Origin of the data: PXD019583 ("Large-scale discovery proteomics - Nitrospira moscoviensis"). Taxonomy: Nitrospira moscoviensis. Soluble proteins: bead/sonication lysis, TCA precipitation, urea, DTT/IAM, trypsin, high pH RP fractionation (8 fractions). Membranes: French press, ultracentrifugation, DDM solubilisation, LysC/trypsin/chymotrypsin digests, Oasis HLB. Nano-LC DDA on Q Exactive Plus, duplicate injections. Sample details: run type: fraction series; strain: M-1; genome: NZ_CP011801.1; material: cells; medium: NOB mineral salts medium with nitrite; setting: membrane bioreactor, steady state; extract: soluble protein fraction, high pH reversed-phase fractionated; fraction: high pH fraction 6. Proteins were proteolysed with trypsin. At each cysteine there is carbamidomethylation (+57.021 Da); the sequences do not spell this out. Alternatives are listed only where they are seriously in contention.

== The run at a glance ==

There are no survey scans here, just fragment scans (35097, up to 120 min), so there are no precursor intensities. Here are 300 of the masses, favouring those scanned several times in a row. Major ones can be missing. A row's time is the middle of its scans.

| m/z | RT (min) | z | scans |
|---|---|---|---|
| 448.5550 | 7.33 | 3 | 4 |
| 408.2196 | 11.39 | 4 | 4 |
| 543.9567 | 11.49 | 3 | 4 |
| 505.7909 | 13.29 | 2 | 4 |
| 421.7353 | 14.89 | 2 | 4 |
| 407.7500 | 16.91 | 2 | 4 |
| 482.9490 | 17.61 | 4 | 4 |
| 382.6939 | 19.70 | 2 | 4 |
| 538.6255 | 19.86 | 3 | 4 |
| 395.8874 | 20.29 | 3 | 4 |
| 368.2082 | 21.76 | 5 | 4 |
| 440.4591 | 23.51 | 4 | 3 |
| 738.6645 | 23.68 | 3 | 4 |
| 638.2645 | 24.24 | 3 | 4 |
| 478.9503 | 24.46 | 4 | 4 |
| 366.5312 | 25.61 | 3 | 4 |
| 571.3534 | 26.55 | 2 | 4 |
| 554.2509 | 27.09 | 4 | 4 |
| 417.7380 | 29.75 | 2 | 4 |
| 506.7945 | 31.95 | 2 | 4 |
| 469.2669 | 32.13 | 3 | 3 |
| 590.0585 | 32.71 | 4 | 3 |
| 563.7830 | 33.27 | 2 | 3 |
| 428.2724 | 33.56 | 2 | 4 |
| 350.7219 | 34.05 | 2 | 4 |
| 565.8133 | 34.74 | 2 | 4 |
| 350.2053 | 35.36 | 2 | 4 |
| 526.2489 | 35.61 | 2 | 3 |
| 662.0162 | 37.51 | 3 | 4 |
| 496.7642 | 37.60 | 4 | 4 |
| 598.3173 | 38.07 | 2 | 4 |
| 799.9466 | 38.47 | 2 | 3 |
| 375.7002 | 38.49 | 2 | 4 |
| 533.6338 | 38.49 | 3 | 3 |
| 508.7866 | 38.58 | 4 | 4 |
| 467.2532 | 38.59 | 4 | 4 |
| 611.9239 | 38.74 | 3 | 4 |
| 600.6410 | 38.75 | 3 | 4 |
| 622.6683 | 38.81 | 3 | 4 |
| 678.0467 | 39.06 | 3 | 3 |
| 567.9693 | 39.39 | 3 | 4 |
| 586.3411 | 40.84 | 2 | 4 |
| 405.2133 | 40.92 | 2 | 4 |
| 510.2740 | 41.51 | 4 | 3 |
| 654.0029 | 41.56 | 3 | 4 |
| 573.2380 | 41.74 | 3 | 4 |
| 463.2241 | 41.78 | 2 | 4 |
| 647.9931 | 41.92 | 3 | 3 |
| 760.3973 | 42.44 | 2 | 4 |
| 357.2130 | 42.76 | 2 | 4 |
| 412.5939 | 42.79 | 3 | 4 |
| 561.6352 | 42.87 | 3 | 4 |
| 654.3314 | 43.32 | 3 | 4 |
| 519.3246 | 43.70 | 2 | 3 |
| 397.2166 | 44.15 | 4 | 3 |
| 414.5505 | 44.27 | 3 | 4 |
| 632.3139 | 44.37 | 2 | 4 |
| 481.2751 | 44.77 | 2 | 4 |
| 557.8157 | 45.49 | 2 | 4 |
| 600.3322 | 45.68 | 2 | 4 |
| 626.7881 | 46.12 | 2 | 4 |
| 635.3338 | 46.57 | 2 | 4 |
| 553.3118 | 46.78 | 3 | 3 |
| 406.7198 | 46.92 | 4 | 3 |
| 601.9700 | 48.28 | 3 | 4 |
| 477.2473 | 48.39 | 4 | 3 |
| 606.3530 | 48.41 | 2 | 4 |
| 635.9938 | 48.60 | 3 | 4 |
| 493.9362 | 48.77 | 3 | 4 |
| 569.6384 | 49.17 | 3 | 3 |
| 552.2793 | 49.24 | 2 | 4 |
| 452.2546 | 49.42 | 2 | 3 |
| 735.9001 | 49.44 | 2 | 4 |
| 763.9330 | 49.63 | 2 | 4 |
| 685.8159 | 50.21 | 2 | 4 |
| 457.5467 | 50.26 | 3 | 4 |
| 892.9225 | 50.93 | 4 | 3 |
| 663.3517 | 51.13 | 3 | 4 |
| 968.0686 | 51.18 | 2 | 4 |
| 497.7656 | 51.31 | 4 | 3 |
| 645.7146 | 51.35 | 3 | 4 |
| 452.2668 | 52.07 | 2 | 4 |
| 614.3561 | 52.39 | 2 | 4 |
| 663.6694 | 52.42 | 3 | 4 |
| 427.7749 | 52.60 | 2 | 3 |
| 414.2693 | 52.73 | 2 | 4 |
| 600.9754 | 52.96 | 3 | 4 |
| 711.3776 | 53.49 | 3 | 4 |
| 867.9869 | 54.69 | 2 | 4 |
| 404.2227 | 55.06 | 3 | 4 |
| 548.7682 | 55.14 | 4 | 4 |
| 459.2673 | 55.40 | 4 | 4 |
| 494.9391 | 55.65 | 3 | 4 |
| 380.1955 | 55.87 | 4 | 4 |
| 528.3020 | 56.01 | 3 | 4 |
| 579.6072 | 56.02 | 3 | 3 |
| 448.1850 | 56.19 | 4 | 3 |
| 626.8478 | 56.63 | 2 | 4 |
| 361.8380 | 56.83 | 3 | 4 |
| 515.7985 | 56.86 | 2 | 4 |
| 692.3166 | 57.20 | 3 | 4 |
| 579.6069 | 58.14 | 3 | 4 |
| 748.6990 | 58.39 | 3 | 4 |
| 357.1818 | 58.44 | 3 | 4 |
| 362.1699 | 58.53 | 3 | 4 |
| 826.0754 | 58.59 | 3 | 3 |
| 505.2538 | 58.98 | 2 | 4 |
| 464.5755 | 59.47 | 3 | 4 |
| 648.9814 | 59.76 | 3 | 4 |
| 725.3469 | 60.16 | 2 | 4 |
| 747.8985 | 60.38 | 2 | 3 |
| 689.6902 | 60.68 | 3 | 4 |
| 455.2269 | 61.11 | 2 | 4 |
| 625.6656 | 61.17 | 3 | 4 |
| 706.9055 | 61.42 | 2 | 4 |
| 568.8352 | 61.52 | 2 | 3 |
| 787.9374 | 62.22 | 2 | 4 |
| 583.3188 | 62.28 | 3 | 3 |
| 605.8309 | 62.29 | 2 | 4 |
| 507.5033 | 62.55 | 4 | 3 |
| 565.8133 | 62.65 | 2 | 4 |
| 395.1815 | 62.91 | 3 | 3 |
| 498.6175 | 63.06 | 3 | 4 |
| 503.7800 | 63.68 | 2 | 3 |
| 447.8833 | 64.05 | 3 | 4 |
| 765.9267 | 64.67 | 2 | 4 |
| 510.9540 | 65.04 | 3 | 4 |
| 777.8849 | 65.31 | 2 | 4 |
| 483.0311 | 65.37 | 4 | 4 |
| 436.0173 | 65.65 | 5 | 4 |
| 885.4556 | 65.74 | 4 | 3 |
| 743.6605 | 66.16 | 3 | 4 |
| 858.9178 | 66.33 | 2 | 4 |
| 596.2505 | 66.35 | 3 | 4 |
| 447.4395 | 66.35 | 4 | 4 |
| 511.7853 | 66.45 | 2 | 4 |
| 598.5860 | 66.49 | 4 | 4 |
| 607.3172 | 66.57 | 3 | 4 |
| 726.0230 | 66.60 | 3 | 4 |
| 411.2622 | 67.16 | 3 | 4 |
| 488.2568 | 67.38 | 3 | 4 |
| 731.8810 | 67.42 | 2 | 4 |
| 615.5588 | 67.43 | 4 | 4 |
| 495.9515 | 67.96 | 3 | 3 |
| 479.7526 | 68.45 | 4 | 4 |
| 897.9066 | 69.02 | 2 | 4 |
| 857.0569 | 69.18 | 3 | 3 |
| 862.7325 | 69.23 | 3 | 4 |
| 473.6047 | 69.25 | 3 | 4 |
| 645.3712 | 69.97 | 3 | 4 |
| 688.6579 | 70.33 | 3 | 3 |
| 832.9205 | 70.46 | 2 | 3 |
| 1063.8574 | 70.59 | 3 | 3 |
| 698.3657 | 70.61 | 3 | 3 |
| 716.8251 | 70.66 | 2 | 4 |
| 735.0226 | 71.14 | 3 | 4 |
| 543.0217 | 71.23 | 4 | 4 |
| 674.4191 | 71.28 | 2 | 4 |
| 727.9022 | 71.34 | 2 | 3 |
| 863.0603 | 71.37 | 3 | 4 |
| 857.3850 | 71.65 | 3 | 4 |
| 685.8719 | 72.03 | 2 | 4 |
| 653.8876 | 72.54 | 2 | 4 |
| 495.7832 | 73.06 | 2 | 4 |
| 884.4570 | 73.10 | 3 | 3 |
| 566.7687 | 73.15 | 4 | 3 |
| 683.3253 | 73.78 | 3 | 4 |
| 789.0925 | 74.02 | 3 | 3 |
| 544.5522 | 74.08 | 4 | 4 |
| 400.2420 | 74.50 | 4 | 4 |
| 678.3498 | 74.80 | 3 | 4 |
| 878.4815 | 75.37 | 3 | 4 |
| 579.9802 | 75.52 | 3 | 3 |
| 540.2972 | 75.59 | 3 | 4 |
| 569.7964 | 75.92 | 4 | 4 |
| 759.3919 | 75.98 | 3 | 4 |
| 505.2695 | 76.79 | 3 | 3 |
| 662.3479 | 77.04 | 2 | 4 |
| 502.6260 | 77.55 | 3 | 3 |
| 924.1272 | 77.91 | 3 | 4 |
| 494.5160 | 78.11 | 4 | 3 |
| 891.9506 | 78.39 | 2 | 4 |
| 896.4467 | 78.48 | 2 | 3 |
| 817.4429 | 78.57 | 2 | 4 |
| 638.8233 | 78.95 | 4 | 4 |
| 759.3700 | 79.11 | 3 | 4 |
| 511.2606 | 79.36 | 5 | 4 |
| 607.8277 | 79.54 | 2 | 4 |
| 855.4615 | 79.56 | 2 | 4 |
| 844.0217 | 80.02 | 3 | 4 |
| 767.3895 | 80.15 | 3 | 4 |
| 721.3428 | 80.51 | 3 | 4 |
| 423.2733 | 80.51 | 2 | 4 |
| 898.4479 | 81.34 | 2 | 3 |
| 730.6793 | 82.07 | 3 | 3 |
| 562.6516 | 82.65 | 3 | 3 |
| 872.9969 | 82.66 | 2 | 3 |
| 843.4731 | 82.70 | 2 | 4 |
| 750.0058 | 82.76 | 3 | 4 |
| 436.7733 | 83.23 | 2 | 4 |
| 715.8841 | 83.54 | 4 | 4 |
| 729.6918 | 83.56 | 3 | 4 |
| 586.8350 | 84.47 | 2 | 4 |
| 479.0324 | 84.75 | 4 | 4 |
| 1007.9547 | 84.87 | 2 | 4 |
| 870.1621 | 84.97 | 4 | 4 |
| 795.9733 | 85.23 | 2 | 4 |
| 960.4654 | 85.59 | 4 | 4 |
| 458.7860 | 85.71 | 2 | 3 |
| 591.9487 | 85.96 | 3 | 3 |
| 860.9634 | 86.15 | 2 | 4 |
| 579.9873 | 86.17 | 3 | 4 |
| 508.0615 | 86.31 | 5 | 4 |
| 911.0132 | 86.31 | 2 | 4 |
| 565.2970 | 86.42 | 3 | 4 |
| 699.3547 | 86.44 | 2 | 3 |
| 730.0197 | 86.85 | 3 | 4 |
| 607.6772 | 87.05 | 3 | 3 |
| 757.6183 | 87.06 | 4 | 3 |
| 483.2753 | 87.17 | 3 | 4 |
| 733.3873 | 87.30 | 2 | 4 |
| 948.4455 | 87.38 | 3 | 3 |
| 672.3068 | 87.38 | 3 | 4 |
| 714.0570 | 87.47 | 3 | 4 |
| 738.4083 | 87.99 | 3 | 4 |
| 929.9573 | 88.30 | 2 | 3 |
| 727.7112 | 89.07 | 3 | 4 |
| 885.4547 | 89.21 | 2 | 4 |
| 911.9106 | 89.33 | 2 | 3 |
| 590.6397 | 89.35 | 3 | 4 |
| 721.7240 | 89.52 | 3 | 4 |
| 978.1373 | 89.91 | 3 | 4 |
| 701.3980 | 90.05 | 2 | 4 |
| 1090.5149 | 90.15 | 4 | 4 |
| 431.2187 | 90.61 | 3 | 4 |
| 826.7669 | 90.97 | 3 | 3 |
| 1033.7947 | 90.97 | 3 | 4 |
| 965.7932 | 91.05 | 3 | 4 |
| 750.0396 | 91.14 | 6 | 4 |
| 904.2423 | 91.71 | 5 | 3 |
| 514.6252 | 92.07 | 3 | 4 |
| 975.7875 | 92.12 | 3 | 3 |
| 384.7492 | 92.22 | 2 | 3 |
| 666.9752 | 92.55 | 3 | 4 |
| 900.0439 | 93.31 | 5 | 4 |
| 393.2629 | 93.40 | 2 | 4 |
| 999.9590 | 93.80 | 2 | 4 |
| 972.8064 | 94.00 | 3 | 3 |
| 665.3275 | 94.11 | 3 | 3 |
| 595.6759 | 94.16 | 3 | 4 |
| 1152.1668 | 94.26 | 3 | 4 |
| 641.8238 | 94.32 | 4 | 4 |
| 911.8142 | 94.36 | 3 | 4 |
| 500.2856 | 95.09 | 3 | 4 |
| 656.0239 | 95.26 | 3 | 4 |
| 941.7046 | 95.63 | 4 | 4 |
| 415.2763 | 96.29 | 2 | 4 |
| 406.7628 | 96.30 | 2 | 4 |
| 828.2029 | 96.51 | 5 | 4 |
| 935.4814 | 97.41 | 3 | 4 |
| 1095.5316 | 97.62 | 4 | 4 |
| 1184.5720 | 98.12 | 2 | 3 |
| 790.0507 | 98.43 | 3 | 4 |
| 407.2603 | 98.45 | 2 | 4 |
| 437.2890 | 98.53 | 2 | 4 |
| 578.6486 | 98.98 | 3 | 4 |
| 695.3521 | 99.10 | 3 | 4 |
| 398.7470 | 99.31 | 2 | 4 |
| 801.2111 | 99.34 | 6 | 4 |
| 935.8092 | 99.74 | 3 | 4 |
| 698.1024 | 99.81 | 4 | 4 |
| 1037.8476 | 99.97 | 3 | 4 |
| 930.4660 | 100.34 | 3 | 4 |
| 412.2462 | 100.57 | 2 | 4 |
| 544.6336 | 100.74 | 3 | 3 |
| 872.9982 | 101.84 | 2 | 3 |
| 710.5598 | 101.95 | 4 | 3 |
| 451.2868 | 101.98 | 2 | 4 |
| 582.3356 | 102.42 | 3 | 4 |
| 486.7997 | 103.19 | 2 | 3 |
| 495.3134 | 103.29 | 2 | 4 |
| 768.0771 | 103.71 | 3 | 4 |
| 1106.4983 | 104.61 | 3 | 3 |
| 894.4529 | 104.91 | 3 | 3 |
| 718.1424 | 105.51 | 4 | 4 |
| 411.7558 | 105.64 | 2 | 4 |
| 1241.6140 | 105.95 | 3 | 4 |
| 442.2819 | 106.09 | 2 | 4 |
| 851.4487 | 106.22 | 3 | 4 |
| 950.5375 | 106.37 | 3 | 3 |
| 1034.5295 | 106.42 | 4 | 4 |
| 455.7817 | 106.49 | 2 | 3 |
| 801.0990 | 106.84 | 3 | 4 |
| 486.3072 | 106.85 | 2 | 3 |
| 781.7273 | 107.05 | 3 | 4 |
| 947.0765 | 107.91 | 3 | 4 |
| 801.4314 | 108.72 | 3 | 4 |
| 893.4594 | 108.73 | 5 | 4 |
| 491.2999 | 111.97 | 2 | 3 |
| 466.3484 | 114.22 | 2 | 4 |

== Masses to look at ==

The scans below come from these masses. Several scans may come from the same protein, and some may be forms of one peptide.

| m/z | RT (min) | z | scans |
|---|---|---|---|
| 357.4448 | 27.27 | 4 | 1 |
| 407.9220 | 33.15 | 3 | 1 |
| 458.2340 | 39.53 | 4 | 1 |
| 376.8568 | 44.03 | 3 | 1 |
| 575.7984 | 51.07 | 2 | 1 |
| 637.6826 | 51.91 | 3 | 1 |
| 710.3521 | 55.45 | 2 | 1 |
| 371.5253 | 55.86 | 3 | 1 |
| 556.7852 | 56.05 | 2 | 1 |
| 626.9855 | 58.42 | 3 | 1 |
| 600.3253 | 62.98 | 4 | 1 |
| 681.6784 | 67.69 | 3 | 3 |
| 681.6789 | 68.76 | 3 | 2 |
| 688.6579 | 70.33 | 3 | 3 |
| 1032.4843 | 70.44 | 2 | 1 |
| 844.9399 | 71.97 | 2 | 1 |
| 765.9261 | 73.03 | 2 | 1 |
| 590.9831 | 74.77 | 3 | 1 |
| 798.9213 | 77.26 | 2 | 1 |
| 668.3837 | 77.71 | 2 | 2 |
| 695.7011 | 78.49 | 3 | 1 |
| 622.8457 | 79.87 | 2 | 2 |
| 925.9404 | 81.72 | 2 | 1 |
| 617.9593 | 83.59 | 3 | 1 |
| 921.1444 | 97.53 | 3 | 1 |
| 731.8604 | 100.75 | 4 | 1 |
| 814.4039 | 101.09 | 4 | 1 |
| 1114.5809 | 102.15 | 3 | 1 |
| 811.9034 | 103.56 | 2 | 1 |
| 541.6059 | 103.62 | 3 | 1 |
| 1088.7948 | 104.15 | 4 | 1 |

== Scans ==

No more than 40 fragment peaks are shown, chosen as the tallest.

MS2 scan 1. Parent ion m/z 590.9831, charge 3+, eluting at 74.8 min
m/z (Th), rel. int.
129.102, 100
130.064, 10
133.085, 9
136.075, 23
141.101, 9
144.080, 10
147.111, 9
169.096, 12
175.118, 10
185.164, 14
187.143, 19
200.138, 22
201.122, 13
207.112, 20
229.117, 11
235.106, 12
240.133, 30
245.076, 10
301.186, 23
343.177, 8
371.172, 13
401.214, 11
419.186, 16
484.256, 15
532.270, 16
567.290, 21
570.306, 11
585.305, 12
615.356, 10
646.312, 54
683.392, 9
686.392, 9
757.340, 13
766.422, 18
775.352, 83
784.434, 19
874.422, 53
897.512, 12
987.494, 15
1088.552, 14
Potential peptides: {"AKPAAMLTLVENLRED": "99%"}
From: diguanylate cyclase (NITMOv2_1123, A0A0K2G9L9)
Fragment ions:
141.10,internal-PA-CO
169.10,internal-PA
200.14,b2
201.12,internal-VE-CO
229.12,internal-VE
240.13,internal-PAA
245.08,y2-H2O
371.17,internal-PAAM
419.19,y3
484.26,internal-PAAML
532.27,y4
570.31,b6
585.31,precursor-NH3^3
646.31,y5
683.39,b7
757.34,y6-H2O
766.42,b8-H2O
775.35,y6
784.43,b8
874.42,y7
897.51,b9
1088.55,y9

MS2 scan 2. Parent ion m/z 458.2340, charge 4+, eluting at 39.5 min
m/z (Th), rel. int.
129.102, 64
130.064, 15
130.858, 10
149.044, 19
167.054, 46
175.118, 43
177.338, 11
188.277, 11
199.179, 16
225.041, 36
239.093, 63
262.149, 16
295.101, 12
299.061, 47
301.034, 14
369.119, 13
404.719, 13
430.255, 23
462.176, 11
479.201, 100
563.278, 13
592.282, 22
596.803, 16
Potential peptides: unknown

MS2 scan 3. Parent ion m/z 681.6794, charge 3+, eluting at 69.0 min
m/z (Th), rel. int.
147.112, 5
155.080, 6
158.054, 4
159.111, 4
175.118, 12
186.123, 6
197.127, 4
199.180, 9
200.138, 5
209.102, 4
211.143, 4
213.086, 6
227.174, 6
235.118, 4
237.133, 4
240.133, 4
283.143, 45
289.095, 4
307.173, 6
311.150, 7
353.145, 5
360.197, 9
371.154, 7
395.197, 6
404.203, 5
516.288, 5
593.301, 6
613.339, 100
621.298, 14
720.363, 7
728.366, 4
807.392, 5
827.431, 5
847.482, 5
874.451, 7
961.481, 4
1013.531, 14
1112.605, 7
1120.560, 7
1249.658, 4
Potential peptides: {"YFPDGTIHVSVVDPGVGGAR": "90%"}
From: Adenosyl-chloride synthase (NITMOv2_3319, A0A0K2GGF8)
Fragment ions:
155.08,internal-PG
175.12,y1
213.09,internal-PD
237.13,internal-HV
283.14,a2
307.17,y7^2
360.20,y4
371.15,internal-PDGT
516.29,y6
613.34,y7
621.30,internal-PDGTIH
728.37,y8
827.43,y9
1013.53,y11
1112.61,y12
1249.66,y13

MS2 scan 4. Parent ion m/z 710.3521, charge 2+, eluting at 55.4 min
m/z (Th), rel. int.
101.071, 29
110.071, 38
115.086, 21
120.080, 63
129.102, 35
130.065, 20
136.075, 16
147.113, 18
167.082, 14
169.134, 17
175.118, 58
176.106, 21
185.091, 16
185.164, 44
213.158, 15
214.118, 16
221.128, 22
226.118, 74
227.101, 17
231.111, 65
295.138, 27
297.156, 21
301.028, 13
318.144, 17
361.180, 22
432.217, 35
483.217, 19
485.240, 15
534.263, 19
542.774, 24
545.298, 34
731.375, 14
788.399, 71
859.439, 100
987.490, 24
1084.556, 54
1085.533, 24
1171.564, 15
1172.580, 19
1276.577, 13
Potential peptides: {"FTSPQAGWIAGER": "99%"}
From: Photosynthesis system II assembly factor Ycf48/Hcf136-like domain-containing protein (NITMOv2_2479, A0A0K2GE69)
Fragment ions:
101.07,imm(Q)
120.08,imm(F)
167.08,internal-SP-H2O
175.12,y1
185.09,internal-SP
221.13,a2
226.12,internal-PQ
231.11,b2-H2O
297.16,internal-PQA
318.14,b3-H2O
361.18,y3
432.22,y4
485.24,y9-H2O^2
534.26,y10-NH3^2
542.77,y10^2
545.30,y5
731.38,y6
788.40,y7
859.44,y8
987.49,y9
1084.56,y10
1171.56,y11

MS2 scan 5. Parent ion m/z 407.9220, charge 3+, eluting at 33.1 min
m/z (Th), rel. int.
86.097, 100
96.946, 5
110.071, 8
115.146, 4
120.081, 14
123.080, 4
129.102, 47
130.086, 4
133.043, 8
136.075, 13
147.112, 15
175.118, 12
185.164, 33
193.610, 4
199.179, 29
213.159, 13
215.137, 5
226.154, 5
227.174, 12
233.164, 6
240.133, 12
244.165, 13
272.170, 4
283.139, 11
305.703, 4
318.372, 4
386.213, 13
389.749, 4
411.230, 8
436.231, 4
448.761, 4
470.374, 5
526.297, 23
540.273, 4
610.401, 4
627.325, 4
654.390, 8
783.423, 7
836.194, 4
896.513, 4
Potential peptides: {"VLLLEKPGGAPK": "99%"}
From: Uncharacterized protein (NITMOv2_1331, A0A0K2GA57)
Fragment ions:
86.10,imm(L/I)
129.10,y1-H2O
130.09,y1-NH3
147.11,y1
185.16,a2
199.18,internal-LL-CO
213.16,b2
226.15,y2-H2O
227.17,internal-LL
244.17,y2
283.14,internal-PGGA
448.76,y9^2
526.30,y6
654.39,y7
783.42,y8
896.51,y9

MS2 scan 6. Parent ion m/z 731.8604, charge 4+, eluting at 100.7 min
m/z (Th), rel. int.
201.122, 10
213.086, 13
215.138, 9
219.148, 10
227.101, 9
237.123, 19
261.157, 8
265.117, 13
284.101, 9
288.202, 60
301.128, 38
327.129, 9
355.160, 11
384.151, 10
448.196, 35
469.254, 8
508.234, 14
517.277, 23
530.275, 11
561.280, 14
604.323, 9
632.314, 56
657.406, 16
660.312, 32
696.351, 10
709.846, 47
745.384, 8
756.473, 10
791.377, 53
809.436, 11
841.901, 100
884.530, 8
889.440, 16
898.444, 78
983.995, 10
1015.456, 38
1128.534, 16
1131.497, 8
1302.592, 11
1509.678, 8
Potential peptides: {"YHFLAPDNGLLTYVMEEEERVEIR via the M+1 peak": "99%"}
From: Adenosyl-chloride synthase (NITMOv2_3319, A0A0K2GGF8)
Fragment ions:
213.09,internal-PD
215.14,internal-LT
237.12,internal-TY-CO
261.16,internal-FL
265.12,internal-TY
288.20,y2
301.13,b2
327.13,internal-PDN
384.15,internal-PDNG
448.20,b3
469.25,internal-HFLA
508.23,b9^2
530.28,y8^2
561.28,b4
604.32,a5
632.31,b5
660.31,y10^2
709.85,y11^2
791.38,y12^2
841.90,y13^2
889.44,y14-H2O^2
898.44,y14^2
1015.46,b9
1128.53,b10
1302.59,y10-NH3

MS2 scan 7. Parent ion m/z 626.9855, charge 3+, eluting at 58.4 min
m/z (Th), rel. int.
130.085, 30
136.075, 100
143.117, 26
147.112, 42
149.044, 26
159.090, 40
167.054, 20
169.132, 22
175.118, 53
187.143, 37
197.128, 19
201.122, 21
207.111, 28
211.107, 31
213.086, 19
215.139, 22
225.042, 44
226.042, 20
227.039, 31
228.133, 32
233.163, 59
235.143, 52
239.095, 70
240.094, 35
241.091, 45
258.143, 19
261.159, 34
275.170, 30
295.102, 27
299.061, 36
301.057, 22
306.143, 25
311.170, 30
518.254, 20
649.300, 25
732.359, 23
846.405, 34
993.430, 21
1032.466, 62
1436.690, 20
Potential peptides: {"VQTISFAVWNGENKER via the M+1 peak": "90%"}
From: Putative Nitrite oxidoreductase, membrane subunit (NITMOv2_3617, A0A0K2GGP7)
Fragment ions:
159.09,imm(W)
175.12,y1
211.11,b2-NH3
228.13,b2
306.14,internal-SFA
311.17,b3-H2O
732.36,y6
846.41,y7
1032.47,y8
1436.69,y12

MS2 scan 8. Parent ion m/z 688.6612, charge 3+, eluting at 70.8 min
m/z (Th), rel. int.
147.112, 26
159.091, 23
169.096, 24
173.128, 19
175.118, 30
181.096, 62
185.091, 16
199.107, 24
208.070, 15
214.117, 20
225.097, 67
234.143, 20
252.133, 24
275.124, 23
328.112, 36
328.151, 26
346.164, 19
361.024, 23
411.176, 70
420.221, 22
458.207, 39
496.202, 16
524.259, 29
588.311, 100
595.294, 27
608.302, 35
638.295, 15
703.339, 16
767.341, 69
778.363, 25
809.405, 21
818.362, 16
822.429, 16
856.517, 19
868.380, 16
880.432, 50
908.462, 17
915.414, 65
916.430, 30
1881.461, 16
Potential peptides: {"SHWIAGDLPTAPDDPAWSK": "99%"}
From: Putative Nitrite oxidoreductase, membrane subunit (NITMOv2_3617, A0A0K2GGP7)
Fragment ions:
147.11,y1
159.09,imm(W)
169.10,internal-AP
181.10,internal-PT-H2O
199.11,internal-PT
225.10,b2
234.14,y2
328.11,internal-PDD
411.18,b3
420.22,y3
458.21,y8^2
496.20,internal-PDDPA
524.26,b4
588.31,y5
595.29,b5
703.34,y6
767.34,b7
778.36,b15-H2O^2
818.36,y7
880.43,b8
915.41,y8

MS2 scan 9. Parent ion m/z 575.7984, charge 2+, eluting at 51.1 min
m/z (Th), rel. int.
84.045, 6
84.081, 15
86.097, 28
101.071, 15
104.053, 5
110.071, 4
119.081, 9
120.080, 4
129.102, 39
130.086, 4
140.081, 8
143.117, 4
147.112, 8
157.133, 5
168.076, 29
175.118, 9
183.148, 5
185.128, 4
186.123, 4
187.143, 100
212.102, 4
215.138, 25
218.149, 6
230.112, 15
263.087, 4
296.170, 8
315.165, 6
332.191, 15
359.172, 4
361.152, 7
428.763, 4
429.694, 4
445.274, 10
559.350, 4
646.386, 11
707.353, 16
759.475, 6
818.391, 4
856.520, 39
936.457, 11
Potential peptides: {"TLTQMMLNAK": "99%"}
From: Lasso RiPP family leader peptide-containing protein (NITMOv2_2454, A0A0K2GE38)
Fragment ions:
84.05,imm(Q-NH3)
84.08,imm(K-NH3)
86.10,imm(L/I)
101.07,imm(Q)
104.05,imm(M)
129.10,y1-H2O
130.09,y1-NH3
147.11,y1
187.14,a2
212.10,internal-TQ-H2O
215.14,b2
218.15,y2
230.11,internal-TQ
263.09,internal-MM
315.17,y3-NH3
332.19,y3
359.17,internal-MLN
361.15,internal-TQM
445.27,y4
707.35,y6
818.39,y7-NH3
936.46,y8

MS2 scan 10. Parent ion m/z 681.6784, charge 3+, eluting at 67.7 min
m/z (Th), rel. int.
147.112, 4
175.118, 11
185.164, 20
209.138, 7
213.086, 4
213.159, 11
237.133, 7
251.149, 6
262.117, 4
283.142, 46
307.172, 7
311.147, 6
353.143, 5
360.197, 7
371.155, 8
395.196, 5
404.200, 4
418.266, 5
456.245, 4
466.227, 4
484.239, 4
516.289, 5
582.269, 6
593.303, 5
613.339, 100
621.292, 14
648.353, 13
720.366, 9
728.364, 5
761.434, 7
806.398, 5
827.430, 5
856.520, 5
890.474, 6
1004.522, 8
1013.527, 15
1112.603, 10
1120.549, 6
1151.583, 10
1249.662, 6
Same precursor as scan 3. The peaks in common include scan 3's y6, y7, y7^2, y8, y9, y11, y12 and y13.
Potential peptides: {"YFPDGTIHVSVVDPGVGGAR": "90%"}
From: Adenosyl-chloride synthase (NITMOv2_3319, A0A0K2GGF8)
Fragment ions:
175.12,y1
209.14,internal-HV-CO
213.09,internal-PD
237.13,internal-HV
251.15,internal-IH
283.14,a2
307.17,y7^2
360.20,y4
371.16,internal-PDGT
484.24,internal-PDGTI
516.29,y6
613.34,y7
621.29,internal-PDGTIH
728.36,y8
827.43,y9
1013.53,y11
1112.60,y12
1249.66,y13

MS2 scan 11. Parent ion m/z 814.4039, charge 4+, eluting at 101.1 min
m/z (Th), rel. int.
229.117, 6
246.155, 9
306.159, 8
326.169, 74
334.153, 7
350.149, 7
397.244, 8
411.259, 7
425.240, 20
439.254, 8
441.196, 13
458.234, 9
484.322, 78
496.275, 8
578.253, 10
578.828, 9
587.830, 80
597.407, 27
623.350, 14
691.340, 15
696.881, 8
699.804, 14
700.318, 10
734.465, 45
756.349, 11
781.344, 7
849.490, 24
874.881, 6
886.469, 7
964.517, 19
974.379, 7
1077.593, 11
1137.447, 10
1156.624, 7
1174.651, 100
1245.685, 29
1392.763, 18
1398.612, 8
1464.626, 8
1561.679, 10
Potential peptides: {"IPDLVAYQHTEDEYWFAPLDDHLPLVR via the M+2 peak": "90%"}
From: Uncharacterized protein (NITMOv2_1331, A0A0K2GA57)
Fragment ions:
229.12,internal-DL
306.16,internal-WF-CO
326.17,b3
334.15,internal-WF
350.15,internal-YW
411.26,a4
425.24,internal-PDLV
439.25,b4
441.20,internal-PLDD
484.32,y4
496.28,internal-PDLVA
578.25,internal-PLDDH
578.83,y10-H2O^2
587.83,y10^2
597.41,y5
623.35,y11^2
691.34,internal-PLDDHL
696.88,y12^2
734.47,y6
756.35,b13^2
849.49,y7
964.52,y8
1077.59,y9
1174.65,y10
1245.69,y11
1392.76,y12

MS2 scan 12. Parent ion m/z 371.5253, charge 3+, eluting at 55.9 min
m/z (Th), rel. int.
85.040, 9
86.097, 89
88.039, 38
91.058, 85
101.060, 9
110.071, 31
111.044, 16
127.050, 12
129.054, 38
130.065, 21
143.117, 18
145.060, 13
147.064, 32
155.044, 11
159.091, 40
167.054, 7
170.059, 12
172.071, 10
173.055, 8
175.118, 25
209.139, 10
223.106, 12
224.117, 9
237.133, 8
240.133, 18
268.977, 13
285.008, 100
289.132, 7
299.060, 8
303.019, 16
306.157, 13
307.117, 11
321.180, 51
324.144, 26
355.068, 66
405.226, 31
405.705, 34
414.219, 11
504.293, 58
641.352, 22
Potential peptides: {"DGIWHVVMR": "99%"}
From: Putative Nitrite oxidoreductase, membrane subunit (NITMOv2_3617, A0A0K2GGP7)
Fragment ions:
86.10,imm(L/I)
88.04,a1
110.07,imm(H)
145.06,a2
155.04,b2-H2O
159.09,imm(W)
173.06,b2
175.12,y1
209.14,internal-HV-CO
237.13,internal-HV
289.13,y2-NH3
306.16,y2
321.18,y5^2
324.14,internal-WH
405.23,y3
405.71,y6-NH3^2
414.22,y6^2
504.29,y4
641.35,y5

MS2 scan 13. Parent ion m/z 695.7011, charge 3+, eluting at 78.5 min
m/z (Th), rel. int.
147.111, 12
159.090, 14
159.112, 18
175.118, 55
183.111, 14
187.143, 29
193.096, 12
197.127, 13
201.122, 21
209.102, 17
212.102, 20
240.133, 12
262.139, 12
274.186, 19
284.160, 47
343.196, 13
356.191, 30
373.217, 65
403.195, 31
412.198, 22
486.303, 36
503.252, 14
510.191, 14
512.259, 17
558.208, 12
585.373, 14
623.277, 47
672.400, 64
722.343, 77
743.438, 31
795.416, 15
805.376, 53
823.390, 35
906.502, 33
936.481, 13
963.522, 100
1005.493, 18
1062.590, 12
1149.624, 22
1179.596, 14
Potential peptides: {"HAEGDLVTISVGYASVIPTR": "99%"}
From: diguanylate cyclase (NITMOv2_1123, A0A0K2G9L9)
Fragment ions:
175.12,y1
183.11,internal-VT-H2O
201.12,internal-VT
209.10,b2
356.19,y3-NH3
373.22,y3
403.20,b8-H2O^2
412.20,b8^2
486.30,y4
503.25,b10-H2O^2
510.19,b5
512.26,b10^2
585.37,y5
623.28,b6
672.40,y6
722.34,b7
743.44,y7
805.38,b8-H2O
823.39,b8
906.50,y8
936.48,b9
963.52,y9
1005.49,b10-H2O
1062.59,y10
1149.62,y11
1179.60,b12

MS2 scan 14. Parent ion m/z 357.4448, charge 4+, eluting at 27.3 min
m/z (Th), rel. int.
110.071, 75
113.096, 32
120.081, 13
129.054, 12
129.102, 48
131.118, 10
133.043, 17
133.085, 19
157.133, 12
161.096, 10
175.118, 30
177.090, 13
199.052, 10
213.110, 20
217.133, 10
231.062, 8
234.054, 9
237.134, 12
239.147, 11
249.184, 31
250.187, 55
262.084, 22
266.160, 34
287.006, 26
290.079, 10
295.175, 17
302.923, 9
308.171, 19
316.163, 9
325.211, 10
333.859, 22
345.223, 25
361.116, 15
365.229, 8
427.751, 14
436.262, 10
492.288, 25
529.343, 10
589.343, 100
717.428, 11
Potential peptides: {"LCEAVHKPFAVR": "99%"}
From: Uncharacterized protein (NITMOv2_1331, A0A0K2GA57)
Fragment ions:
110.07,imm(H)
120.08,imm(F)
133.04,imm(C(cam))
175.12,y1
295.18,y5^2
308.17,internal-AVH
316.16,internal-PFA
345.22,y3
361.12,internal-CEA
365.23,internal-VHK
427.75,y7^2
436.26,internal-AVHK
492.29,y4
589.34,y5

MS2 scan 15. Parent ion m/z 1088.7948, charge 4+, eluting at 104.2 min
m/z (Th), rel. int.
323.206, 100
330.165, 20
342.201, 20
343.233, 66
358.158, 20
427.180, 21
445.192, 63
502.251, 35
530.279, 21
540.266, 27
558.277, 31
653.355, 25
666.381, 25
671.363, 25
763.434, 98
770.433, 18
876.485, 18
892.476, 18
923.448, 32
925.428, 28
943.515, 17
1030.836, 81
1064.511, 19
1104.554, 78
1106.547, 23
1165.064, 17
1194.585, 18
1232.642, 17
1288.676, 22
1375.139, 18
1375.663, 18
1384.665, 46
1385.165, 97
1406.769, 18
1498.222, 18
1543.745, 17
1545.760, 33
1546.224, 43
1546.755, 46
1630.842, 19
Potential peptides: {"SLEDILVEFLTPPKPPTPLDAIDEGDEGEKPDEPPPEPVK via the M+2 peak": "90%"}
From: Glucokinase (glk, A0A0K2G7X1)
Fragment ions:
323.21,internal-PPK
330.17,b3
342.20,internal-DIL
343.23,y3
358.16,internal-LED
427.18,b4-H2O
445.19,b4
530.28,a5
540.27,b5-H2O
558.28,b5
653.36,b6-H2O
666.38,y6
671.36,b6
763.43,y7
770.43,b7
892.48,y8
923.45,y26^3
1030.84,y29^3
1104.55,y10
1232.64,y11
1375.66,y26-H2O^2
1384.67,y26^2
1385.17,y26^2 iso1
1545.76,y29^2

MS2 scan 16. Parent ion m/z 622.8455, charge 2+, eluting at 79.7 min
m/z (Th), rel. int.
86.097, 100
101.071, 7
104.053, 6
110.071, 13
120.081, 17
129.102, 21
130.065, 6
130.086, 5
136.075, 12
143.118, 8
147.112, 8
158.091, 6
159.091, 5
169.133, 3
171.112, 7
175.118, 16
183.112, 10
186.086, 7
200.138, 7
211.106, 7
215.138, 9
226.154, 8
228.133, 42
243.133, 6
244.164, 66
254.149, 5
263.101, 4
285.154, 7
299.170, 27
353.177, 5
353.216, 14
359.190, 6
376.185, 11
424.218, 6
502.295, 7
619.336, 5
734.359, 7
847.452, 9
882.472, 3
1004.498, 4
Potential peptides: {"LNAVLDFIDPK": "99%"}
From: GmrSD restriction endonucleases N-terminal domain-containing protein (NITMOv2_1306, A0A0K2GA33)
Fragment ions:
86.10,imm(L/I)
120.08,imm(F)
129.10,y1-H2O
130.09,y1-NH3
143.12,internal-AV-CO
147.11,y1
158.09,internal-NA-CO
171.11,internal-AV
186.09,internal-NA
200.14,a2
211.11,b2-NH3
226.15,y2-H2O
228.13,b2
244.16,y2
263.10,internal-DF
285.15,internal-NAV
299.17,b3
359.19,y3
376.19,internal-LDF
619.34,y5
847.45,y7

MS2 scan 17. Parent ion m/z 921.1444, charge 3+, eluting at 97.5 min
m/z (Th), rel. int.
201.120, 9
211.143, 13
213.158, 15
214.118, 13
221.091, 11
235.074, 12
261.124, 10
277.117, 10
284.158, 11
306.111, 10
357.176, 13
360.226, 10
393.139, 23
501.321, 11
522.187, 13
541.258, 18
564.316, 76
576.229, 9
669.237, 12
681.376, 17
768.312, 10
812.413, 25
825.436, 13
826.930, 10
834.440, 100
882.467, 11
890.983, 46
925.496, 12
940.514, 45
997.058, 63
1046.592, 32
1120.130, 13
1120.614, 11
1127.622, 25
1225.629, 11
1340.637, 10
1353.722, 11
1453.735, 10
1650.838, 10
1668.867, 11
Potential peptides: {"YGGDEFVIVLPGTGIDGAAQVAEGLRR via the M+1 peak": "90%"}
From: diguanylate cyclase (NITMOv2_1123, A0A0K2G9L9)
Fragment ions:
211.14,internal-LP
213.16,internal-VI
221.09,b2
277.12,internal-EF
357.18,internal-IDGA
360.23,internal-FVI
393.14,b4
501.32,y4
522.19,b5
541.26,internal-PGTGID
564.32,y11^2
768.31,b7
825.44,y17-H2O^2
834.44,y17^2
882.47,y18-NH3^2
890.98,y18^2
940.51,y19^2
997.06,y20^2
1046.59,y21^2
1120.13,y22^2
1127.62,y11
1225.63,y12-NH3
1650.84,y17-NH3

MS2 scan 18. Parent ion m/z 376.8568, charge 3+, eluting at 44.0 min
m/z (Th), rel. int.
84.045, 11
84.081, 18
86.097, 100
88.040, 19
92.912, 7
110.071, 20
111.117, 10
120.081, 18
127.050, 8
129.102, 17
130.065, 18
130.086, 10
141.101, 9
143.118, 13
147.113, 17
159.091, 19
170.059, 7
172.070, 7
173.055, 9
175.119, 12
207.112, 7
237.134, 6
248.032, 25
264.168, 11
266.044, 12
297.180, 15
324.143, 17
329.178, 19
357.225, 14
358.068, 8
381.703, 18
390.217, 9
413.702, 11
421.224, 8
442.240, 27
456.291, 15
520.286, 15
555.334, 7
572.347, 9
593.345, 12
Compared with scan 12, this peptide measures about 15.99 Da heavier. Recurring here: that scan's b2 and y1. Moved by the same mass, divided by the ion's charge: that scan's y3 to 421.22, y4 to 520.29, y5^2 to 329.18.
Potential peptides: {"DGIWHVVM[Oxidation]R": "98%"}
From: Putative Nitrite oxidoreductase, membrane subunit (NITMOv2_3617, A0A0K2GGP7)
Fragment ions:
86.10,imm(L/I)
88.04,a1
110.07,imm(H)
159.09,imm(W)
173.06,b2
175.12,y1
297.18,y5-CH4SO^2
329.18,y5^2
357.23,y3-CH4SO
413.70,y6-NH3^2
421.22,y3
456.29,y4-CH4SO
520.29,y4

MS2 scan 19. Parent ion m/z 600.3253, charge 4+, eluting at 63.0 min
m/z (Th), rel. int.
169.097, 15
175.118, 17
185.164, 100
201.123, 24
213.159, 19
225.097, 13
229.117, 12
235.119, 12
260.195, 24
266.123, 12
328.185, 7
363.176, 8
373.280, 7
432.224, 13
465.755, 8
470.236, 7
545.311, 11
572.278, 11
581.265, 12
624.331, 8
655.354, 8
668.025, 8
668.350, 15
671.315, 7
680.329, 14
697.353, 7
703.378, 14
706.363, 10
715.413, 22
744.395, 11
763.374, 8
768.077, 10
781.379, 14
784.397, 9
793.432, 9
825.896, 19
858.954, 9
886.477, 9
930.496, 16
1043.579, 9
Potential peptides: {"LVDLSHQVTPHQIHDAAYLLK": "90%"}
From: Adenosyl-chloride synthase (NITMOv2_3319, A0A0K2GGF8)
Fragment ions:
185.16,a2
201.12,internal-LS
213.16,b2
225.10,internal-SH
229.12,internal-DL
235.12,internal-PH
260.20,y2
266.12,internal-HQ
328.19,b3
363.18,internal-PHQ
373.28,y3
465.76,y8^2
624.33,y16^3
703.38,y12^2
858.95,y15-NH3^2
930.50,y8
1043.58,y9

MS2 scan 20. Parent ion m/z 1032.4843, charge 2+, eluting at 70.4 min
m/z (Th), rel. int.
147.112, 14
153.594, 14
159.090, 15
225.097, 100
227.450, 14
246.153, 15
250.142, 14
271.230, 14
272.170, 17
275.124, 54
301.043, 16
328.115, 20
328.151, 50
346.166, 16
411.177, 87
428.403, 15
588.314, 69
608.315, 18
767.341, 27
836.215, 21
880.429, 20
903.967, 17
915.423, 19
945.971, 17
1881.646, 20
The same neutral mass as scan 8, in a different charge state and at about the same time. The peaks in common include that scan's b2, b3, b7, b8, y1, y5 and y8.
Potential peptides: {"SHWIAGDLPTAPDDPAWSK": "90%"}
From: Putative Nitrite oxidoreductase, membrane subunit (NITMOv2_3617, A0A0K2GGP7)
Fragment ions:
147.11,y1
159.09,imm(W)
225.10,b2
328.12,internal-PDD
411.18,b3
588.31,y5
767.34,b7
880.43,b8
915.42,y8

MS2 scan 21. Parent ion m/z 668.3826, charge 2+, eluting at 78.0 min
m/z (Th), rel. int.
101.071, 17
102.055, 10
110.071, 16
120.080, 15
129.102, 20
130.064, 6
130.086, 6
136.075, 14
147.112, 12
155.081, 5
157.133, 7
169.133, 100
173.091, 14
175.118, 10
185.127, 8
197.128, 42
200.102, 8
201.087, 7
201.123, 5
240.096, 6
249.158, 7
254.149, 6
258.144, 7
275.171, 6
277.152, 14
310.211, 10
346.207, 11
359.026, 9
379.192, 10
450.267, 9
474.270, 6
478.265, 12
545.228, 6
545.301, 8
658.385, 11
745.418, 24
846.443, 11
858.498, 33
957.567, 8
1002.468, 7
Potential peptides: {"[Gln->pyro-Glu]-QAVPVLSLAQAQK": "99%"}
From: Ribosome hibernation promoting factor (NITMOv2_1239, A0A0K2GAN6)
Fragment ions:
101.07,imm(Q)
129.10,y1-H2O
130.09,y1-NH3
147.11,y1
155.08,a2
254.15,a3
258.14,y2-NH3
275.17,y2
310.21,internal-PVL
346.21,y3
379.19,b4
450.27,a5
478.27,b5
545.30,y5
658.39,y6
745.42,y7
858.50,y8
957.57,y9

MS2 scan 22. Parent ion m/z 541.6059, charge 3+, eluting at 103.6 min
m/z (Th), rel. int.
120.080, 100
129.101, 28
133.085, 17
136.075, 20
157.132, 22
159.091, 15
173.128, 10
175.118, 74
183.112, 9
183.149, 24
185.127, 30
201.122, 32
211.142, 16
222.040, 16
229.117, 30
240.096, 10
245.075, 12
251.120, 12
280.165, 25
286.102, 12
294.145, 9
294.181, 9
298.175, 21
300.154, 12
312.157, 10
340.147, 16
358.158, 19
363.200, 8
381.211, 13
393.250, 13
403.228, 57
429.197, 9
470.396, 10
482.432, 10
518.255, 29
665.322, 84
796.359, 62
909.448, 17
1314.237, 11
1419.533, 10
Potential peptides: {"DSTPLSLIMFDIDR": "90%"}
From: diguanylate cyclase (NITMOv2_1123, A0A0K2G9L9)
Fragment ions:
120.08,imm(F)
173.13,internal-LS-CO
175.12,y1
183.11,internal-LS-H2O
183.15,internal-PL-CO
201.12,internal-LS
211.14,internal-PL
229.12,internal-DI
251.12,y4-NH3^2
280.17,internal-PLS-H2O
286.10,b3-H2O
298.18,internal-PLS
403.23,y3
518.26,y4
665.32,y5
796.36,y6
909.45,y7

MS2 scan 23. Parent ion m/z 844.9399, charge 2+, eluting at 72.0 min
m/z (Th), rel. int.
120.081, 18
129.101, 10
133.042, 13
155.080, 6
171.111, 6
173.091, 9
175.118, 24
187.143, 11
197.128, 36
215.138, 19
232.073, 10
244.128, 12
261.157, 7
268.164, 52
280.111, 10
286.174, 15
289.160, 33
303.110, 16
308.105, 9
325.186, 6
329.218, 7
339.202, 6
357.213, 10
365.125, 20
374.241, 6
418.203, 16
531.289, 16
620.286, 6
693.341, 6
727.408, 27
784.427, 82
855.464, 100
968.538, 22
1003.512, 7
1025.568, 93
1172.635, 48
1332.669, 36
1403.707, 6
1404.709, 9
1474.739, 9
Potential peptides: {"LTAACFGIAGPVIENR": "99%"}
From: Glucokinase (glk, A0A0K2G7X1)
Fragment ions:
120.08,imm(F)
133.04,imm(C(cam))
155.08,internal-GP
171.11,internal-GI
173.09,internal-TA
175.12,y1
187.14,a2
197.13,b2-H2O
215.14,b2
232.07,internal-AC
244.13,internal-TAA
268.16,b3-H2O
280.11,internal-CF-CO
286.17,b3
289.16,y2
303.11,internal-AAC
308.11,internal-CF
325.19,internal-AGPV
329.22,a4
339.20,b4-H2O
357.21,b4
365.13,internal-CFG
418.20,y3
531.29,y4
727.41,y6
784.43,y7
855.46,y8
968.54,y9
1025.57,y10
1172.64,y11
1332.67,y12
1403.71,y13
1404.71,y13 iso1
1474.74,y14

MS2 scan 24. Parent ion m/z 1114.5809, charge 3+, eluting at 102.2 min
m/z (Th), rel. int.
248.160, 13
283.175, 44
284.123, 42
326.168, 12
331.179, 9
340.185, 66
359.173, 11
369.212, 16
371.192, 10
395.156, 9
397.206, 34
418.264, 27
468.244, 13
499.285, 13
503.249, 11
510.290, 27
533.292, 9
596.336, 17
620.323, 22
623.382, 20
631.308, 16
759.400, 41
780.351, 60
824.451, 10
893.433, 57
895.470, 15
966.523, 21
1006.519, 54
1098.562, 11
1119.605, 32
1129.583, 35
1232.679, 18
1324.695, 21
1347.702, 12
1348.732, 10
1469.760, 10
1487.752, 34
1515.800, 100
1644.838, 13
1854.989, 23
Potential peptides: {"GLGMPSSVKPDIAAYPLEPADLLLLCSDGLTK": "90%"}
From: PPM-type phosphatase domain-containing protein (NITMOv2_1451, A0A0K2GAA2)
Fragment ions:
248.16,y2
284.12,internal-PAD
326.17,internal-PDI
331.18,a4
340.19,internal-PLE
359.17,b4
371.19,internal-PSSV
397.21,internal-PDIA
418.26,y4
468.24,internal-PDIAA
499.29,internal-PSSVK
503.25,internal-YPLE
510.29,internal-PADLL
533.29,y5
596.34,internal-PSSVKP
620.32,y6
631.31,internal-PDIAAY
780.35,y7
893.43,y8
1006.52,y9
1119.61,y10
1232.68,y11
1324.70,b14
1347.70,y12
1487.75,b15
1515.80,y14
1644.84,y15
1854.99,y17

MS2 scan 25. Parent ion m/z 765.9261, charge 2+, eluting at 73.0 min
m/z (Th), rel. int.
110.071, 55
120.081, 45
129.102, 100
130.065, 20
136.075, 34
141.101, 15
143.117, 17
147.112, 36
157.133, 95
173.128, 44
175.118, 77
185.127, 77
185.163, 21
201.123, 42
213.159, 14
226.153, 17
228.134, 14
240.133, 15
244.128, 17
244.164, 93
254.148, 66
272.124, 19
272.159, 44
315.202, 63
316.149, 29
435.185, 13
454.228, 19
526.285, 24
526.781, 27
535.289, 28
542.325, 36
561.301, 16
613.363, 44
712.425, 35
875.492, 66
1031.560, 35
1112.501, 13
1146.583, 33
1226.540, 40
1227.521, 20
Potential peptides: {"ALSLDGVYVAGGIAPK": "99%"}
From: Glucokinase (glk, A0A0K2G7X1)
Fragment ions:
129.10,y1-H2O
136.08,imm(Y)
147.11,y1
157.13,a2
173.13,internal-LS-CO
185.13,b2
201.12,internal-LS
226.15,y2-H2O
228.13,internal-VAG
244.16,y2
254.15,b3-H2O
272.12,internal-DGV
272.16,b3
315.20,y3
316.15,internal-SLD
435.19,internal-DGVY
542.33,y6
613.36,y7
712.43,y8
875.49,y9

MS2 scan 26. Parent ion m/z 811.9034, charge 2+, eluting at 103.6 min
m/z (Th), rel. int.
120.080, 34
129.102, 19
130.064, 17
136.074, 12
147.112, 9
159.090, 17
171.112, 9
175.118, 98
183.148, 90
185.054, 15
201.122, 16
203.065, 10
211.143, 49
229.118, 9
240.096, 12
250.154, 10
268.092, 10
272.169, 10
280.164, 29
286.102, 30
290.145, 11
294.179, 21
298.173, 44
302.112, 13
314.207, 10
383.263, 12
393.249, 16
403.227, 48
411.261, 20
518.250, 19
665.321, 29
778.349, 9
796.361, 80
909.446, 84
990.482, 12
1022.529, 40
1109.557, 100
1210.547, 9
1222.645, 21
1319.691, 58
The same neutral mass as scan 22, in a different charge state and at about the same time. Recurring here: scan 22's y1, y3, y4, y5, y6 and y7.
Potential peptides: {"DSTPLSLIMFDIDR": "99%"}
From: diguanylate cyclase (NITMOv2_1123, A0A0K2G9L9)
Fragment ions:
120.08,imm(F)
175.12,y1
183.15,internal-PL-CO
185.05,b2-H2O
201.12,internal-LS
203.07,b2
211.14,internal-PL
229.12,internal-DI
280.16,internal-PLS-H2O
286.10,b3-H2O
290.15,y2
298.17,internal-PLS
314.21,internal-LSL
403.23,y3
411.26,internal-PLSL
518.25,y4
665.32,y5
778.35,y6-H2O
796.36,y6
909.45,y7
1022.53,y8
1109.56,y9
1222.65,y10
1319.69,y11

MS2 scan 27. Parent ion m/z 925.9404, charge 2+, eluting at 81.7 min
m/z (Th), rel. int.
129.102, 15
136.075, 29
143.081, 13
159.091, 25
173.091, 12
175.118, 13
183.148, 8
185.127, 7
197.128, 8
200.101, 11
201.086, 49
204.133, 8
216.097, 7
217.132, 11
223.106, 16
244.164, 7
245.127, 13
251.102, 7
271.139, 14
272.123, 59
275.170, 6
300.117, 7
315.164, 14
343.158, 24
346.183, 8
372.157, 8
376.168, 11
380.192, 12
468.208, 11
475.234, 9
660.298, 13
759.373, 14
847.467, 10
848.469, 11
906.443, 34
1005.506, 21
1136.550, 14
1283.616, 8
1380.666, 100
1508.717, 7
Potential peptides: {"AEAAQPFMVFVNAENGR": "99%"}
From: Ribosome hibernation promoting factor (NITMOv2_1239, A0A0K2GAN6)
Fragment ions:
143.08,internal-AA
173.09,a2
175.12,y1
200.10,internal-AQ
201.09,b2
217.13,internal-PF-CO
245.13,internal-PF
271.14,internal-AAQ
272.12,b3
315.16,a4
343.16,b4
346.18,y3
376.17,internal-PFM
475.23,internal-PFMV
660.30,y6
759.37,y7
906.44,y8
1005.51,y9
1136.55,y10
1283.62,y11
1380.67,y12
1508.72,y13

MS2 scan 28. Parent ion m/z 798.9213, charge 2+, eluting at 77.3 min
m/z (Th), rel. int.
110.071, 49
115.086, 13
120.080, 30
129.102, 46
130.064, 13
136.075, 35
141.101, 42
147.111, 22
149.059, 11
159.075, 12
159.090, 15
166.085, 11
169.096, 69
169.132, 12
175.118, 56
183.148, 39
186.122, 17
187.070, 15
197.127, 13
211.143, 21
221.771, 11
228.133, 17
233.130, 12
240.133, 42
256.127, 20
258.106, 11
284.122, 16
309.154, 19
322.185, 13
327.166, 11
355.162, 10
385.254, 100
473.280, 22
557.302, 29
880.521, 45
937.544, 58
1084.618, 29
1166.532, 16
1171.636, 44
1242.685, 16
Potential peptides: {"GEPAASFGPLIGDPIR": "99%"}
From: Adenosyl-chloride synthase (NITMOv2_3319, A0A0K2GGF8)
Fragment ions:
120.08,imm(F)
141.10,internal-PA-CO
159.08,a2
169.10,internal-PA
175.12,y1
183.15,internal-PL-CO
187.07,b2
211.14,internal-PL
240.13,internal-PAA
256.13,a3
284.12,b3
327.17,a4
355.16,b4
385.25,y3
557.30,y5
880.52,y8
937.54,y9
1084.62,y10
1171.64,y11
1242.69,y12

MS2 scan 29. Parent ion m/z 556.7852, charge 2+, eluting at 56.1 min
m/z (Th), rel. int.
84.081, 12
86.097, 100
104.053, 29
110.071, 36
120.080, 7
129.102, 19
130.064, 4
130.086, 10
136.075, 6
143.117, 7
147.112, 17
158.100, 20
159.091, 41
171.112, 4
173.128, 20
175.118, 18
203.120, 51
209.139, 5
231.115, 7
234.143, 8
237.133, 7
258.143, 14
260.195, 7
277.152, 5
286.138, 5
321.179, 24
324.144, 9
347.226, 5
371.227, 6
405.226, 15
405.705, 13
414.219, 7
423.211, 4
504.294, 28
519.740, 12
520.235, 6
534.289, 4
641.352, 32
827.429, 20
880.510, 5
The same neutral mass as scan 12, in a different charge state and at about the same time. Recurring here: that scan's y1, y3, y4, y5, y5^2 and y6^2.
Potential peptides: {"DGIWHVVMR": "99%"}
From: Putative Nitrite oxidoreductase, membrane subunit (NITMOv2_3617, A0A0K2GGP7)
Fragment ions:
86.10,imm(L/I)
104.05,imm(M)
110.07,imm(H)
143.12,internal-GI-CO
159.09,imm(W)
171.11,internal-GI
175.12,y1
203.12,internal-VM-CO
209.14,internal-HV-CO
231.12,internal-VM
237.13,internal-HV
258.14,a3
286.14,b3
321.18,y5^2
324.14,internal-WH
405.23,y3
405.71,y6-NH3^2
414.22,y6^2
423.21,internal-WHV
504.29,y4
641.35,y5
827.43,y6

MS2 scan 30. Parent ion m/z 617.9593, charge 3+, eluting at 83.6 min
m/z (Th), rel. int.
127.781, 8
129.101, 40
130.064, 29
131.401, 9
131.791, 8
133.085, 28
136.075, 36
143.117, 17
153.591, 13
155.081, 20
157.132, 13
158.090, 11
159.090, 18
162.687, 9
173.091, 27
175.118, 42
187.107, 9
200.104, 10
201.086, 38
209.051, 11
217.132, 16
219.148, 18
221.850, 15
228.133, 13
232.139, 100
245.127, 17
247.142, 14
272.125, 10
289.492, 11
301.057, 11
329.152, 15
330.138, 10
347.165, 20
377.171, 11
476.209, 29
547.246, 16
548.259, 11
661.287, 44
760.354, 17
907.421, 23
Against scan 27, this peptide measures about 0.99 Da heavier. The peaks in common include that scan's b2, b3 and y1. Moved by the same mass: scan 27's y3 to 347.17, y6 to 661.29, y7 to 760.35, y8 to 907.42.
Potential peptides: {"AEAAQPFMVFVNAEN[Deamidated]GR": "99%"}
From: Ribosome hibernation promoting factor (NITMOv2_1239, A0A0K2GAN6)
Fragment ions:
158.09,y1-NH3
173.09,a2
175.12,y1
200.10,internal-AQ
201.09,b2
217.13,internal-PF-CO
219.15,internal-VF-CO
232.14,y2
245.13,internal-PF
247.14,internal-VF
272.13,b3
330.14,y3-NH3
347.17,y3
476.21,y4
547.25,y5
661.29,y6
760.35,y7
907.42,y8

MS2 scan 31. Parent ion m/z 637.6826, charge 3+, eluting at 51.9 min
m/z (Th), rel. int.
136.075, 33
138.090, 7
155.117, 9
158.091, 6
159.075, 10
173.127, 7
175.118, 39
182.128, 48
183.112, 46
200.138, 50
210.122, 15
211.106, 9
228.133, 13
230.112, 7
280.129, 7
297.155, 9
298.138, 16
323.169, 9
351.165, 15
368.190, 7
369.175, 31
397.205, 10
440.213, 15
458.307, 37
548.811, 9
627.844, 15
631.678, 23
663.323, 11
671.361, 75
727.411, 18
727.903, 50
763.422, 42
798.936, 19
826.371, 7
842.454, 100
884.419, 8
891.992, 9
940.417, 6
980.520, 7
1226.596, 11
Potential peptides: {"QVSAAISSAVNRPGDLVAR": "99%"}
From: diguanylate cyclase (NITMOv2_1123, A0A0K2G9L9)
Fragment ions:
158.09,y1-NH3
159.08,internal-SA
175.12,y1
200.14,a2
210.12,b2-H2O
211.11,b2-NH3
228.13,b2
230.11,internal-SAA
297.16,b3-H2O
298.14,b3-NH3
368.19,b4-H2O
369.18,b4-NH3
440.21,b5-NH3
458.31,y4
548.81,y10^2
627.84,y12^2
631.68,precursor-H2O^3
671.36,y13^2
727.41,y7
727.90,y14^2
763.42,y15^2
798.94,y16^2
842.45,y17^2
891.99,y18^2
980.52,y9-NH3

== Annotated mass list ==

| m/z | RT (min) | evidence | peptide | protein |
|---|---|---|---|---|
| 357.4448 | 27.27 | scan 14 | LCEAVHKPFAVR | Uncharacterized protein (A0A0K2GA57) |
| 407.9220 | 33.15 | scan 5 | VLLLEKPGGAPK | Uncharacterized protein (A0A0K2GA57) |
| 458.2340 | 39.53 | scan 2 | unknown | - |
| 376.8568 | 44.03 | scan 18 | DGIWHVVM[Oxidation]R | Putative Nitrite oxidoreductase, membrane subunit (A0A0K2GGP7) |
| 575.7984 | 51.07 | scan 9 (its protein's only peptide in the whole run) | TLTQMMLNAK | Lasso RiPP family leader peptide-containing protein (A0A0K2GE38) (rests on one peptide) |
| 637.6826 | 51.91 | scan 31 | QVSAAISSAVNRPGDLVAR | diguanylate cyclase (A0A0K2G9L9) |
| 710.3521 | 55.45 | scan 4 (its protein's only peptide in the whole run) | FTSPQAGWIAGER | Photosynthesis system II assembly factor Ycf48/Hcf136-like domain-containing protein (A0A0K2GE69) (rests on one peptide) |
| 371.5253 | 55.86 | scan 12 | DGIWHVVMR | Putative Nitrite oxidoreductase, membrane subunit (A0A0K2GGP7) |
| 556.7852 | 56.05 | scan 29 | DGIWHVVMR | Putative Nitrite oxidoreductase, membrane subunit (A0A0K2GGP7) |
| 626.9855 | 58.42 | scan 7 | VQTISFAVWNGENKER via the M+1 peak | Putative Nitrite oxidoreductase, membrane subunit (A0A0K2GGP7) |
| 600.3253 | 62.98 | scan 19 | LVDLSHQVTPHQIHDAAYLLK | Adenosyl-chloride synthase (A0A0K2GGF8) |
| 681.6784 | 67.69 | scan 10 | YFPDGTIHVSVVDPGVGGAR | Adenosyl-chloride synthase (A0A0K2GGF8) |
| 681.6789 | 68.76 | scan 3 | YFPDGTIHVSVVDPGVGGAR | Adenosyl-chloride synthase (A0A0K2GGF8) |
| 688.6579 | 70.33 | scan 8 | SHWIAGDLPTAPDDPAWSK | Putative Nitrite oxidoreductase, membrane subunit (A0A0K2GGP7) |
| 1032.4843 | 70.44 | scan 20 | SHWIAGDLPTAPDDPAWSK | Putative Nitrite oxidoreductase, membrane subunit (A0A0K2GGP7) |
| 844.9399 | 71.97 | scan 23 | LTAACFGIAGPVIENR | glk |
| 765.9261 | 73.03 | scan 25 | ALSLDGVYVAGGIAPK | glk |
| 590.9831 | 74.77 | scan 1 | AKPAAMLTLVENLRED | diguanylate cyclase (A0A0K2G9L9) |
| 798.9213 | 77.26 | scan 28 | GEPAASFGPLIGDPIR | Adenosyl-chloride synthase (A0A0K2GGF8) |
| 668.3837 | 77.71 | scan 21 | [Gln->pyro-Glu]-QAVPVLSLAQAQK | Ribosome hibernation promoting factor (A0A0K2GAN6) |
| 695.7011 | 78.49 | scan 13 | HAEGDLVTISVGYASVIPTR | diguanylate cyclase (A0A0K2G9L9) |
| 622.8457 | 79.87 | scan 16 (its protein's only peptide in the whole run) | LNAVLDFIDPK | GmrSD restriction endonucleases N-terminal domain-containing protein (A0A0K2GA33) (rests on one peptide) |
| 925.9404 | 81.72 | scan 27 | AEAAQPFMVFVNAENGR | Ribosome hibernation promoting factor (A0A0K2GAN6) |
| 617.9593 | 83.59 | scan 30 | AEAAQPFMVFVNAEN[Deamidated]GR | Ribosome hibernation promoting factor (A0A0K2GAN6) |
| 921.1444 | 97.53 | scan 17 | YGGDEFVIVLPGTGIDGAAQVAEGLRR via the M+1 peak | diguanylate cyclase (A0A0K2G9L9) |
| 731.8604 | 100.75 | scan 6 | YHFLAPDNGLLTYVMEEEERVEIR via the M+1 peak | Adenosyl-chloride synthase (A0A0K2GGF8) |
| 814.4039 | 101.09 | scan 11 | IPDLVAYQHTEDEYWFAPLDDHLPLVR via the M+2 peak | Uncharacterized protein (A0A0K2GA57) |
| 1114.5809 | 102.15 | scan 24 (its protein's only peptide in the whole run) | GLGMPSSVKPDIAAYPLEPADLLLLCSDGLTK | PPM-type phosphatase domain-containing protein (A0A0K2GAA2) (rests on one peptide) |
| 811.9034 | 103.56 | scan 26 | DSTPLSLIMFDIDR | diguanylate cyclase (A0A0K2G9L9) |
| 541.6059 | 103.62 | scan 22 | DSTPLSLIMFDIDR | diguanylate cyclase (A0A0K2G9L9) |
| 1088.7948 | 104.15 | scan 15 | SLEDILVEFLTPPKPPTPLDAIDEGDEGEKPDEPPPEPVK via the M+2 peak | glk |

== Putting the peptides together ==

- Scans 1, 13, 17, 22, 26 and 31: 5 peptides of diguanylate cyclase (NITMOv2_1123, A0A0K2G9L9). These scans cover residues 188-201, 220-265, 274-293 and 319-334 of its 334 residues.
- Scans 3, 6, 10, 19 and 28: 4 peptides of Adenosyl-chloride synthase (NITMOv2_3319, A0A0K2GGF8). These scans cover residues 37-57, 62-81, 91-114 and 146-161 of its 266 residues.
- Scans 5, 11 and 14: 3 peptides of Uncharacterized protein (NITMOv2_1331, A0A0K2GA57). These scans cover residues 25-51, 420-431 and 470-481 of its 496 residues.
- Scans 7, 8, 12, 18, 20 and 29: 3 peptides of Putative Nitrite oxidoreductase, membrane subunit (NITMOv2_3617, A0A0K2GGP7). These scans cover residues 45-63, 215-223 and 242-257 of its 277 residues.
- Scans 15, 23 and 25: 3 peptides of Glucokinase (glk, A0A0K2G7X1). These scans cover residues 39-94 and 284-299 of its 355 residues.
- Scans 21, 27 and 30: 2 peptides of Ribosome hibernation promoting factor (NITMOv2_1239, A0A0K2GAN6). These scans cover residues 125-137 and 141-157 of its 186 residues.